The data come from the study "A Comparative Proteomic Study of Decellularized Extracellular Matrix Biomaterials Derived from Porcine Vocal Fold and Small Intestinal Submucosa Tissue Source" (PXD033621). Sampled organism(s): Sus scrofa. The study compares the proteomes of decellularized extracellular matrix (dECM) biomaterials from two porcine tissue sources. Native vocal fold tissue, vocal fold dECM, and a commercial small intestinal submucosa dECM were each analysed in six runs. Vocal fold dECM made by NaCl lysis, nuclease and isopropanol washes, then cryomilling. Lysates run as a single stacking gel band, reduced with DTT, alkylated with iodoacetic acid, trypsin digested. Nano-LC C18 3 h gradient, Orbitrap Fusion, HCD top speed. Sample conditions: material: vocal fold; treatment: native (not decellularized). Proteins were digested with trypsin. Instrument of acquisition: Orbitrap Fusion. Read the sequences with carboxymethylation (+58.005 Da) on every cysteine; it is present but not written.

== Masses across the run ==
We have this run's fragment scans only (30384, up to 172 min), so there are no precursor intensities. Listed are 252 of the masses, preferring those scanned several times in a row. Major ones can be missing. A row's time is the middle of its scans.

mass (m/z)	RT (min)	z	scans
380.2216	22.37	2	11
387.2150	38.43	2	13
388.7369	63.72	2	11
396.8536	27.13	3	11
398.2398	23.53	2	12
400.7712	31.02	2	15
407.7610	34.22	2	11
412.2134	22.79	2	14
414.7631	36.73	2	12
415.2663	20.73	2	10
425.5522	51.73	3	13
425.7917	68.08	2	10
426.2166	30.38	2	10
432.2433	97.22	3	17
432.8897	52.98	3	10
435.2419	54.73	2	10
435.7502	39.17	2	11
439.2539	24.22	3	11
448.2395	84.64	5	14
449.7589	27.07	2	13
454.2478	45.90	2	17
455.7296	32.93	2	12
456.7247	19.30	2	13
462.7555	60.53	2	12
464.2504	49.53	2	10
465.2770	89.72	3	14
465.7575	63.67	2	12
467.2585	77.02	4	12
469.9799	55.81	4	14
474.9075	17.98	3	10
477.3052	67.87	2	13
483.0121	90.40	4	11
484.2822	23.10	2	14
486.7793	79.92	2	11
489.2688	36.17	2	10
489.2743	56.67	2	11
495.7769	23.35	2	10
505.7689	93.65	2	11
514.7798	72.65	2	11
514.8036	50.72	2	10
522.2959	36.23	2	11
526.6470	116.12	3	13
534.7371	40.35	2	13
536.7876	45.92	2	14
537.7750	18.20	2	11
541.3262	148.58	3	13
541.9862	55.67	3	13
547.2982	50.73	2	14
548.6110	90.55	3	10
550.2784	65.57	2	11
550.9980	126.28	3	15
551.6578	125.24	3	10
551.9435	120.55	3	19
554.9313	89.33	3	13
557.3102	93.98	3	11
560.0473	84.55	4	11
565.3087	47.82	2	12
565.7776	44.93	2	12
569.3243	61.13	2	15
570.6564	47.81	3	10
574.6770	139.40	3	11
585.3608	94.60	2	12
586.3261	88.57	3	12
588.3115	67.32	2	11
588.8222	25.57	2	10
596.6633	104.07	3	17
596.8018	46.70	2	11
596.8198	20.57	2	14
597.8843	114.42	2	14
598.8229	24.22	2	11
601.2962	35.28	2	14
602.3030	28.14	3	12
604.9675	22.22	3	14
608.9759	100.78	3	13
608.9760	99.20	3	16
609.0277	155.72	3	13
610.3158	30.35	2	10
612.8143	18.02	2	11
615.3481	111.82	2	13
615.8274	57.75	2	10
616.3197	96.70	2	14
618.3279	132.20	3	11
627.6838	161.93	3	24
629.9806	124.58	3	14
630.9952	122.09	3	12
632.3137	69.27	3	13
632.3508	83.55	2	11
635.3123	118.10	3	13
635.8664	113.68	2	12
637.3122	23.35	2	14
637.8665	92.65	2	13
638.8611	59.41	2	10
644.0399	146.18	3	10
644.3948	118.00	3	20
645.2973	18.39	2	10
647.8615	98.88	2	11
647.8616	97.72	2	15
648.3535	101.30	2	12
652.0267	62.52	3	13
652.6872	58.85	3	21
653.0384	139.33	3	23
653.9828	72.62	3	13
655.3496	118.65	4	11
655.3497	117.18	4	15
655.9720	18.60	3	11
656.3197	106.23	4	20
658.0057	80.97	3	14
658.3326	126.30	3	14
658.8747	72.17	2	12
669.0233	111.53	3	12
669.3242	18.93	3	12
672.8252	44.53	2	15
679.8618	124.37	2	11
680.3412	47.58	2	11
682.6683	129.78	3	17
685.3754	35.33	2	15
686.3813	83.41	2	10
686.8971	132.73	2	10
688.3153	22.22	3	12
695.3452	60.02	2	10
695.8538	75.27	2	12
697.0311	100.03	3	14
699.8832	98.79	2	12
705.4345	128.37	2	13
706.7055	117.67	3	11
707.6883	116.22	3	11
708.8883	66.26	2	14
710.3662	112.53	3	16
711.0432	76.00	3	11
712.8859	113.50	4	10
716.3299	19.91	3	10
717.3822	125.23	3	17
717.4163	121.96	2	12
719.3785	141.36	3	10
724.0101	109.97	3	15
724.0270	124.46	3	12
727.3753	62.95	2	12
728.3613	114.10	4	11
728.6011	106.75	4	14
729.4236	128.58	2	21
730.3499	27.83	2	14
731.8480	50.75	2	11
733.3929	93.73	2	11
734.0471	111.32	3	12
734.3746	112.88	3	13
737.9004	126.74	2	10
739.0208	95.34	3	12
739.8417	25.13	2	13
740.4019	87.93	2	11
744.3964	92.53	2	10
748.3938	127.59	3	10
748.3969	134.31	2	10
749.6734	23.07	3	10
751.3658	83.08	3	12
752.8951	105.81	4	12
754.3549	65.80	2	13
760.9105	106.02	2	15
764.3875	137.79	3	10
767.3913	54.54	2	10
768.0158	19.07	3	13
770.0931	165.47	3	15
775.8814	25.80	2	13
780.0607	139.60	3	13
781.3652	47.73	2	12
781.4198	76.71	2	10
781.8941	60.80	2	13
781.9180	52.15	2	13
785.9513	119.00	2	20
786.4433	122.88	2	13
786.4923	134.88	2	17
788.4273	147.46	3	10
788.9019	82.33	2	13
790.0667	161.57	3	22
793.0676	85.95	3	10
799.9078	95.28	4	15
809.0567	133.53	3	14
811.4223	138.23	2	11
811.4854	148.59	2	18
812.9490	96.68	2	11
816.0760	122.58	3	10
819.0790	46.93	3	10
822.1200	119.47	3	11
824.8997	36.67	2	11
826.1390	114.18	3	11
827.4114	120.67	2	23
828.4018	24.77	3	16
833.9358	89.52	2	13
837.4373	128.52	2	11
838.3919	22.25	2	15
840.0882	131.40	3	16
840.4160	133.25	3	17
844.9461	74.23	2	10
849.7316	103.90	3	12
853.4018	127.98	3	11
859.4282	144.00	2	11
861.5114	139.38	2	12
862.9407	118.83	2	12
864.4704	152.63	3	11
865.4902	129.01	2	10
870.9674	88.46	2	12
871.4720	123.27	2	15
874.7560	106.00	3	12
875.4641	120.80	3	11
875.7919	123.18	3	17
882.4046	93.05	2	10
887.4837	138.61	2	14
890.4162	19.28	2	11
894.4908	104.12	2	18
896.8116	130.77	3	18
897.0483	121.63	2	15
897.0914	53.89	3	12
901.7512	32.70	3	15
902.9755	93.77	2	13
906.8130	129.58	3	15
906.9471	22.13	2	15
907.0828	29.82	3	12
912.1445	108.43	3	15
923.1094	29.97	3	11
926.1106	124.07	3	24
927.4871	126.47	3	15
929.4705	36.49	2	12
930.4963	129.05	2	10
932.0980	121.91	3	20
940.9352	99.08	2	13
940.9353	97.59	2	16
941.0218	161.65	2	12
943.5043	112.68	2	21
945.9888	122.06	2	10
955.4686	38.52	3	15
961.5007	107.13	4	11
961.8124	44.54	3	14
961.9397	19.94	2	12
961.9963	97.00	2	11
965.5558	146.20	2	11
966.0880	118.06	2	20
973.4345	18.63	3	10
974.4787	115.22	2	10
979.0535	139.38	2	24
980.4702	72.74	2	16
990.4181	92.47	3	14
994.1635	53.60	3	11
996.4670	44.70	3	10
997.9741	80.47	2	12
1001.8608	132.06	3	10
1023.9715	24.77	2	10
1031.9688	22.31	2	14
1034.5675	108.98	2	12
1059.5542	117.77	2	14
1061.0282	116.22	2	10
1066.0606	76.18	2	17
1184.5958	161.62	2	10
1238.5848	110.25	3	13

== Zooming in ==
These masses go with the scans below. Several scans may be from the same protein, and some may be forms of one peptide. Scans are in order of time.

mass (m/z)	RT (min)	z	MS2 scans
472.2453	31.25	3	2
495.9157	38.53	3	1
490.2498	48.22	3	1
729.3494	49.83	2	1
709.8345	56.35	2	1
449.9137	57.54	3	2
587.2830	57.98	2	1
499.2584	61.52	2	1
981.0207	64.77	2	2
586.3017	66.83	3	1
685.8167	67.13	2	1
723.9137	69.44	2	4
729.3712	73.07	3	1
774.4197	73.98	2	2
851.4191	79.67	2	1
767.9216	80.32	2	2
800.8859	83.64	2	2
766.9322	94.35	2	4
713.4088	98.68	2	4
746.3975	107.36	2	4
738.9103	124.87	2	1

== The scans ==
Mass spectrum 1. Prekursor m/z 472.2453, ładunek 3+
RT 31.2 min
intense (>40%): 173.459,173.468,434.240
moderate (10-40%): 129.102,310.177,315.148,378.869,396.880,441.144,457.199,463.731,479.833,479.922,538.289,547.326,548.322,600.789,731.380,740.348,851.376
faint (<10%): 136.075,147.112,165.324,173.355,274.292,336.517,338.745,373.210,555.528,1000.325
Peak labels: y1 +K at 147.112 | y2 +Y at 310.177 | y4 +VE at 538.289 | y6 +SD at 740.348 | b4 at 434.240 | b5 +L at 547.326 | y1-18 at 129.102 | y7-17 at 851.376 | imm(Y) at 136.075
Candidate sequences: {"KAYALQSDVEYK": 0.99}

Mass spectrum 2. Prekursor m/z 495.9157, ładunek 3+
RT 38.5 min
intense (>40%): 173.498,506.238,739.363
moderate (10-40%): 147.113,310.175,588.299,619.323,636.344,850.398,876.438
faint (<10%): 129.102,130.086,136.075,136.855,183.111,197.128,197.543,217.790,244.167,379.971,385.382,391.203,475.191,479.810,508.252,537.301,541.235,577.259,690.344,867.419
Peak labels: y1 +K at 147.113 | y2 +Y at 310.175 | y4 +NL at 537.301 | y6 +SD at 739.363 | y7 +Q at 867.419 | b3 +RAY at 391.203 | b4 +D at 506.238 | b5 +L at 619.323 | y1-18 at 129.102 | y1-17 at 130.086 | y7-17 at 850.398 | imm(Y) at 136.075
Candidate sequences: {"RAYDLQSDNLYK": 0.99}

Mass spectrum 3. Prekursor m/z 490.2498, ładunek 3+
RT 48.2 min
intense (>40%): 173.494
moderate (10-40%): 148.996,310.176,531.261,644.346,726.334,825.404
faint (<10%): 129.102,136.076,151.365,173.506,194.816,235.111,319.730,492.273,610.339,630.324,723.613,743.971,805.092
Peak labels: y2 +YK at 310.176 | y6 at 726.334 | y7 +V at 825.404 | b4 at 531.261 | b5 +L at 644.346 | y1-18 at 129.102 | imm(Y) at 136.076
Candidate sequences: {"KCQILVSDVDYK": 0.90}

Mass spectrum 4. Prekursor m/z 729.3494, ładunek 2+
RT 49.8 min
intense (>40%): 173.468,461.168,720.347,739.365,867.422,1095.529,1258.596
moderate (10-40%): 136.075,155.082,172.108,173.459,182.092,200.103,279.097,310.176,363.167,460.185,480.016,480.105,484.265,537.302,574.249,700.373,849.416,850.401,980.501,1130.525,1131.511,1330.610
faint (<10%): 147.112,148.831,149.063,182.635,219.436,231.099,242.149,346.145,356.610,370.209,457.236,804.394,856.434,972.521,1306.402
Peak labels: y1 +K at 147.112 | y2 +Y at 310.176 | y4 +NI at 537.302 | y6 +SD at 739.365 | y7 +Q at 867.422 | y8 +L at 980.501 | y9 +D at 1095.529 | y10 +Y at 1258.596 | b2 +QA at 200.103 | b3 +Y at 363.167 | y7-18 at 849.416 | y7-17 at 850.401 | b2-18 at 182.092 | b3-17 at 346.145 | b4-18 at 460.185 | b4-17 at 461.168 | b5-17 at 574.249 | b10-18 at 1130.525 | a2 at 172.108 | parent-18(2+) at 720.347 | int. LQ at 242.149 | int. YD at 279.097 | imm(Y) at 136.075
Candidate sequences: {"QAYDLQSDNIYK": 0.99}

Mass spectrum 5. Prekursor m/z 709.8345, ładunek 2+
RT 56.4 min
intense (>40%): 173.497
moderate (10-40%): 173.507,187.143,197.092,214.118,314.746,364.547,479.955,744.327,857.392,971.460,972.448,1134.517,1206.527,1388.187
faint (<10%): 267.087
Peak labels: y6 at 744.327 | y7 +I at 857.392 | y8 +N at 971.460 | y9 +Y at 1134.517 | b2 +VN at 214.118 | b2-17 at 197.092
Candidate sequences: {"VNAYNISESMYK": 0.90}

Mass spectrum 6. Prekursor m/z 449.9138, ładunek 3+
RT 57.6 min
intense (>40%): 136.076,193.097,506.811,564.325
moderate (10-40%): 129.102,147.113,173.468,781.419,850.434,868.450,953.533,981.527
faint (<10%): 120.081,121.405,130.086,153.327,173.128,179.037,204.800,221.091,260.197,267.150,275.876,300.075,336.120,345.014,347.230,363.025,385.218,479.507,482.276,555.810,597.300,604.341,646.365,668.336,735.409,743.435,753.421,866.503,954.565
Peak labels: y1 +K at 147.113 | y2 +I at 260.197 | y3 +S at 347.230 | y7 at 743.435 | y9(2+) +LR at 506.811 | y10(2+) +D at 564.325 | b2 +GY at 221.091 | b3 +D at 336.120 | y1-18 at 129.102 | y1-17 at 130.086 | y10-17(2+) at 555.810 | a2 at 193.097 | int. DLR at 385.218 | int. DLRP at 482.276 | imm(Y) at 136.076
Candidate sequences: {"GYDLRPDAISIK": 0.99}

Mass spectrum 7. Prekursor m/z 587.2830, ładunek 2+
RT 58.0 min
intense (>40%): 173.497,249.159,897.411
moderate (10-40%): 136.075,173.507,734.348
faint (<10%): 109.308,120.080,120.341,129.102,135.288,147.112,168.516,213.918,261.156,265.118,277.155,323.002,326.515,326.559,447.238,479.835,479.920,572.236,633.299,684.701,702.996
Peak labels: y1 +K at 147.112 | y2 +N at 261.156 | y3 +W at 447.238 | y5 +AD at 633.299 | y6 +T at 734.348 | y7 +Y at 897.411 | b2 +YL at 277.155 | y1-18 at 129.102 | a2 at 249.159 | int. YT at 265.118 | imm(Y) at 136.075
Candidate sequences: {"YLYTADWNK": 0.99}

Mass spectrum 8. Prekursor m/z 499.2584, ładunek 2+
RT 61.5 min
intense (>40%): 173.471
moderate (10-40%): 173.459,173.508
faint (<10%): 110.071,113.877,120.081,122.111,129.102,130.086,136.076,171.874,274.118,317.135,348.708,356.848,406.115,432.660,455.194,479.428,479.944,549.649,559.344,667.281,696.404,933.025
Peak labels: y5 at 559.344 | y6 +H at 696.404 | y6(2+) at 348.708 | b5 at 667.281 | y1-18 at 129.102 | y1-17 at 130.086 | a2 at 274.118 | imm(H) at 110.071
Candidate sequences: {"DWHDLIAK": 0.90}

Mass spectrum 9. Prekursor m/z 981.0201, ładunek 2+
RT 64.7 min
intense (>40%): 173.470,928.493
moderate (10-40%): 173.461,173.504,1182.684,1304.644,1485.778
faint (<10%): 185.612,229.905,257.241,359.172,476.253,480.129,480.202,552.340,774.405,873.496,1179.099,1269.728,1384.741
Peak labels: y7 at 774.405 | y8 +V at 873.496 | y11 +PVL at 1182.684 | y12 +S at 1269.728 | y13 +D at 1384.741 | y14 +T at 1485.778 | b4 at 476.253 | b3-18 at 359.172
Candidate sequences: {"FTQVTDSPVLVQAQVNSK": 0.90}

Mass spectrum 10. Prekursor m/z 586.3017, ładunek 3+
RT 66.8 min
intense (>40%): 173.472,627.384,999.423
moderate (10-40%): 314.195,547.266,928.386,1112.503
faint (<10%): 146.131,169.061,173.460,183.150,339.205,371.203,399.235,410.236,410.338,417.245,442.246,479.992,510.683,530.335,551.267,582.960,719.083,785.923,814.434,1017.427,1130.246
Peak labels: y4 at 417.245 | y5 +I at 530.335 | y6 +P at 627.384 | y6(2+) at 314.195 | y14(2+) at 785.923 | y15(2+) +G at 814.434 | b9 at 1017.427 | y4-18 at 399.235 | b2-18 at 169.061 | b8-18 at 928.386 | b9-18 at 999.423 | b10-18 at 1112.503 | int. PIQ at 339.205 | int. RVD at 371.203
Candidate sequences: {"EGCDLRVDAIPIQAAK": 0.90}

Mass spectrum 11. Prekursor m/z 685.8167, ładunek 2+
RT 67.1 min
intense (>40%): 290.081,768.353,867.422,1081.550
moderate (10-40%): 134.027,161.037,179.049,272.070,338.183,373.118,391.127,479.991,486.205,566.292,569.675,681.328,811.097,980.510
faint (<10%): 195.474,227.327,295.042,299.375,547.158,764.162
Peak labels: y2 +YR at 338.183 | y4 +ID at 566.292 | y5 +D at 681.328 | y6 +S at 768.353 | y7 +V at 867.422 | y8 +L at 980.510 | y9 +T at 1081.550 | b2 +CQ at 290.081 | b3 +T at 391.127 | b2-18 at 272.070 | b3-18 at 373.118 | b4-18 at 486.205 | a1 at 134.027
Candidate sequences: {"CQTLVSDIDYR": 0.99}

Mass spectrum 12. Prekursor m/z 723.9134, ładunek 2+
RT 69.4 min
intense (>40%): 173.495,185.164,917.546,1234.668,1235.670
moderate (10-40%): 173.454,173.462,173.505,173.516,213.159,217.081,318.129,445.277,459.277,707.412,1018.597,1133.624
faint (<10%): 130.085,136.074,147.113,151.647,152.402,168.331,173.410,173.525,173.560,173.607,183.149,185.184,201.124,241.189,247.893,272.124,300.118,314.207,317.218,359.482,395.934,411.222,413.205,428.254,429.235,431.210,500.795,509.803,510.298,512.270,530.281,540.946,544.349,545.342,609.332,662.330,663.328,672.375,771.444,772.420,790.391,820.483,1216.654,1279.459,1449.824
Peak labels: y1 +K at 147.113 | y3 +AV at 317.218 | y4 +Q at 445.277 | y5 +V at 544.349 | y6 +Y at 707.412 | y7 +L at 820.483 | y8 +P at 917.546 | y8(2+) at 459.277 | y9 +T at 1018.597 | y9(2+) at 509.803 | y10 +D at 1133.624 | y11 +T at 1234.668 | b2 +LV at 213.159 | b3 +T at 314.207 | b4 +D at 429.235 | b5 +T at 530.281 | y1-17 at 130.085 | y4-17 at 428.254 | y9-18(2+) at 500.795 | y11-18 at 1216.654 | b4-18 at 411.222 | b5-18 at 512.270 | b6-18 at 609.332 | a2 at 185.164 | int. VT at 201.124 | int. TD at 217.081 | int. TDT-18 at 300.118 | int. TDT at 318.129 | int. PLYVQA at 672.375 | imm(Y) at 136.074 | y11 M+1 at 1235.670
Candidate sequences: {"LVTDTPLYVQAVK": 0.99}

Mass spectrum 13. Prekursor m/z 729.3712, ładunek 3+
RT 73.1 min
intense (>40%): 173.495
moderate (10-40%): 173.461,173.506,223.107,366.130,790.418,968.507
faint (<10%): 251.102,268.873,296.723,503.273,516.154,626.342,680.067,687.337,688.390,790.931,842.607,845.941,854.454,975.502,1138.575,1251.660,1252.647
Peak labels: y4 at 503.273 | y6 +GK at 688.390 | y9 +TAD at 975.502 | y10 +Y at 1138.575 | y11 +L at 1251.660 | y11(2+) at 626.342 | y14(2+) +SQI at 790.418 | y15(2+) +Q at 854.454 | y17(2+) +DL at 968.507 | b2 +SY at 251.102 | b3 +D at 366.130 | y15-17(2+) at 845.941 | a2 at 223.107
Candidate sequences: {"SYDLQSQILYTADGKENLK": 0.99}

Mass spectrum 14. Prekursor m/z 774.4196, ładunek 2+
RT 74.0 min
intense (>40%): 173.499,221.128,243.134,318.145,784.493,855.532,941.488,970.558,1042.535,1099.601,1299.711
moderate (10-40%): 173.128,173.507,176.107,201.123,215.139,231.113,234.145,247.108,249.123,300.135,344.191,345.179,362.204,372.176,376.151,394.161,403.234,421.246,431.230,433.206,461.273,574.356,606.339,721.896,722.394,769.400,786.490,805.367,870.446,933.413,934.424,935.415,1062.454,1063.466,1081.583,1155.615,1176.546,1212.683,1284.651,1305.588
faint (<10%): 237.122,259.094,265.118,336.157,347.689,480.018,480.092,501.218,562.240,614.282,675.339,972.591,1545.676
Peak labels: y2 +SK at 234.145 | y3 +Q at 362.204 | y4 +V at 461.273 | y5 +I at 574.356 | y7 +PI at 784.493 | y8 +A at 855.532 | y9 +D at 970.558 | y10 +E at 1099.601 | y11 +I at 1212.683 | y12 +S at 1299.711 | b2 +FT at 249.123 | b3 +S at 336.157 | y3-18 at 344.191 | y3-17 at 345.179 | y10-18 at 1081.583 | b2-18 at 231.113 | b3-18 at 318.145 | b4-18 at 431.230 | a2 at 221.128 | int. SI-28 at 173.128 | int. SI at 201.123 | int. IE-28 at 215.139 | int. IE at 243.134
Candidate sequences: {"FTSIEDAPIIVQSK": 0.99}

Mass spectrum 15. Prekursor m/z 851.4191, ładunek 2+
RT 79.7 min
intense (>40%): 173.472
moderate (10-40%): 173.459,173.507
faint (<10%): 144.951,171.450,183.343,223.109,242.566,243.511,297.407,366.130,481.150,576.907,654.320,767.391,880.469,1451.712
Against scan 13, the neutral mass is about 484.27 Da lighter. Shared peaks include scan 13's b3. Moved by the same mass: scan 13's y10 to 654.320 (y6 here), y11 to 767.391 (y7 here).
Peak labels: y6 at 654.320 | y7 +L at 767.391 | y8 +I at 880.469 | y13 at 1451.712 | b3 +SYD at 366.130 | a2 at 223.109
Candidate sequences: {"SYDLQSQILYTADGK": 0.90}

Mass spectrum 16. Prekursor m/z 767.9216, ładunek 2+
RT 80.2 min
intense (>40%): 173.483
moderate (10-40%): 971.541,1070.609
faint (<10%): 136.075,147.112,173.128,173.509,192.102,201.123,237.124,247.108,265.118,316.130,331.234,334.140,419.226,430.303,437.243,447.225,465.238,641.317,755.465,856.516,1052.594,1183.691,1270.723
Peak labels: y1 +K at 147.112 | y3 +LA at 331.234 | y4 +V at 430.303 | y7 +PEV at 755.465 | y8 +T at 856.516 | y9 +D at 971.541 | y10 +V at 1070.609 | y11 +I at 1183.691 | y12 +S at 1270.723 | b2 +YT at 265.118 | b4 +SI at 465.238 | y2-17 at 201.123 | y10-18 at 1052.594 | b2-18 at 247.108 | b3-18 at 334.140 | b4-18 at 447.225 | a2 at 237.124 | a4 at 437.243 | imm(Y) at 136.075
Candidate sequences: {"YTSIVDTPEVVLAK": 0.99}

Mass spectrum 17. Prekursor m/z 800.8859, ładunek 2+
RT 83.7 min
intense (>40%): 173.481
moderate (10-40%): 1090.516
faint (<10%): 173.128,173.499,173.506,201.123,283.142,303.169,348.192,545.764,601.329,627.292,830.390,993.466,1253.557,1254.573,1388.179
Peak labels: y5 at 601.329 | y7 +ND at 830.390 | y8 +Y at 993.466 | y9 +P at 1090.516 | y9(2+) at 545.764 | y10(2+) +Y at 627.292 | b2 +SL at 201.123 | b3 +F at 348.192 | a2 at 173.128
Candidate sequences: {"SLFYPYNDSPELR": 0.99}

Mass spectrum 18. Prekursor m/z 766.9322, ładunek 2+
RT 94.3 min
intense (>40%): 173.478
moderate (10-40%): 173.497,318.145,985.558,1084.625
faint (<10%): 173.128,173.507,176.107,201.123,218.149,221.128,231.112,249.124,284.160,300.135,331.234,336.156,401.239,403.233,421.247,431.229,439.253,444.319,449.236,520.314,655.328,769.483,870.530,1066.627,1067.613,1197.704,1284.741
Peak labels: y2 +AK at 218.149 | y3 +L at 331.234 | y4 +I at 444.319 | y7 +PEV at 769.483 | y8 +T at 870.530 | y9 +D at 985.558 | y10 +V at 1084.625 | y11 +I at 1197.704 | y12 +S at 1284.741 | b2 +FT at 249.124 | b3 +S at 336.156 | b4 +I at 449.236 | y2-17 at 201.123 | b2-18 at 231.112 | b3-18 at 318.145 | b4-18 at 431.229 | a2 at 221.128 | a4 at 421.247 | int. TSIV at 401.239 | int. PEVI at 439.253
Candidate sequences: {"FTSIVDTPEVILAK": 0.99}

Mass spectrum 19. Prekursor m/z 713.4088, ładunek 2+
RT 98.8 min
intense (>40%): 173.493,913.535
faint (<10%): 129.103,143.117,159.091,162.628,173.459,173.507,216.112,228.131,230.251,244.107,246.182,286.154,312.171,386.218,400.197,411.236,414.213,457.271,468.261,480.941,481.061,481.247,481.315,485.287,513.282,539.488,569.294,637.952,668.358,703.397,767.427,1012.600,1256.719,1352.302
Peak labels: y2 +VK at 246.182 | y7 at 703.397 | y9 +PI at 913.535 | y9(2+) at 457.271 | y10 +V at 1012.600 | b3 +GIG at 228.131 | b4 +W at 414.213 | b5 +V at 513.282 | y1-18 at 129.103 | a2 at 143.117 | a4 at 386.218 | a5 at 485.287 | int. PIGSVD at 569.294 | imm(W) at 159.091
Candidate sequences: {"GIGWVPIGSVDVVK": 0.90}

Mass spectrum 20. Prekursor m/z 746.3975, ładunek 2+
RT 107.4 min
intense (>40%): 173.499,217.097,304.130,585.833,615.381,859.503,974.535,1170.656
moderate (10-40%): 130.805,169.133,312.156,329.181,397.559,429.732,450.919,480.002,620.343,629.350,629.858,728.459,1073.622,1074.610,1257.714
Peak labels: y6 at 615.381 | y7 +L at 728.459 | y8 +M at 859.503 | y9 +D at 974.535 | y10 +V at 1073.622 | y11 +P at 1170.656 | y11(2+) at 585.833 | y12(2+) +S at 629.350 | y3-17 at 329.181 | y12-18(2+) at 620.343 | b2-18 at 217.097 | b3-18 at 304.130 | int. PVD at 312.156
Candidate sequences: {"FSSPVDMLGLVQAK": 0.99}

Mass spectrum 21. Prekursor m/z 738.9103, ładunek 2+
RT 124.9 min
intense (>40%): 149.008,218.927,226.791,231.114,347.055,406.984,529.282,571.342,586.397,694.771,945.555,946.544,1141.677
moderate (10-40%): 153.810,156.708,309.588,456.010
Peak labels: y6 at 586.397 | y9 +DML at 945.555 | y11 +PV at 1141.677 | y11(2+) at 571.342 | b2-18 at 231.114
Candidate sequences: {"FTSPVDMLGVVLAK": 0.60}

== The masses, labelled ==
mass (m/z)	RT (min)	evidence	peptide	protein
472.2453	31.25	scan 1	KAYALQSDVEYK	Nebulin isoform 3 (A0A481BBQ7)
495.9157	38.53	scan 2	RAYDLQSDNLYK	a variant or close relative of Nebulin isoform 3 (A0A481BBQ7)
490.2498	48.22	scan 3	KCQILVSDVDYK	Nebulin isoform 3 (A0A481BBQ7)
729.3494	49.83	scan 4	QAYDLQSDNIYK	Nebulin isoform 3 (A0A481BBQ7)
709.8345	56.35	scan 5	VNAYNISESMYK	Nebulin isoform 3 (A0A481BBQ7)
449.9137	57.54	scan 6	GYDLRPDAISIK	Nebulin isoform 3 (A0A481BBQ7)
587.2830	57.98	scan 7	YLYTADWNK	Nebulin isoform 3 (A0A481BBQ7)
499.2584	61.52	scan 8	DWHDLIAK	Nebulin isoform 3 (A0A481BBQ7)
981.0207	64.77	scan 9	FTQVTDSPVLVQAQVNSK	Nebulin isoform 3 (A0A481BBQ7)
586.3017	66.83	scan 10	EGCDLRVDAIPIQAAK	Nebulin isoform 3 (A0A481BBQ7)
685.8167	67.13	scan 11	CQTLVSDIDYR	Nebulin isoform 3 (A0A481BBQ7)
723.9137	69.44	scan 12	LVTDTPLYVQAVK	Nebulin isoform 3 (A0A481BBQ7)
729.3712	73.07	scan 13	SYDLQSQILYTADGKENLK	Nebulin isoform 3 (A0A481BBQ7)
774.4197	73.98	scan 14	FTSIEDAPIIVQSK	Nebulin isoform 3 (A0A481BBQ7)
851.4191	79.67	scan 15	SYDLQSQILYTADGK	Nebulin isoform 3 (A0A481BBQ7)
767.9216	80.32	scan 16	YTSIVDTPEVVLAK	Nebulin isoform 3 (A0A481BBQ7)
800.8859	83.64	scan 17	SLFYPYNDSPELR	Nebulin isoform 3 (A0A481BBQ7)
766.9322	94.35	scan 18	FTSIVDTPEVILAK	Nebulin isoform 3 (A0A481BBQ7)
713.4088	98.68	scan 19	GIGWVPIGSVDVVK	Nebulin isoform 3 (A0A481BBQ7)
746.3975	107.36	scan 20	FSSPVDMLGLVQAK	Nebulin isoform 3 (A0A481BBQ7)
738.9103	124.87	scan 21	FTSPVDMLGVVLAK (uncertain)	Nebulin isoform 3 (A0A481BBQ7), if the peptide is right

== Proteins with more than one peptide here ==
- Scans 1, 2, 3, 4, 5, 6, 7, 8, 9, 10, 11, 12, 13, 14, 15, 16, 17, 18, 19 and 20: 20 peptides of Nebulin isoform 3 (A0A481BBQ7) or of its close relatives. Scan 21 may belong here too.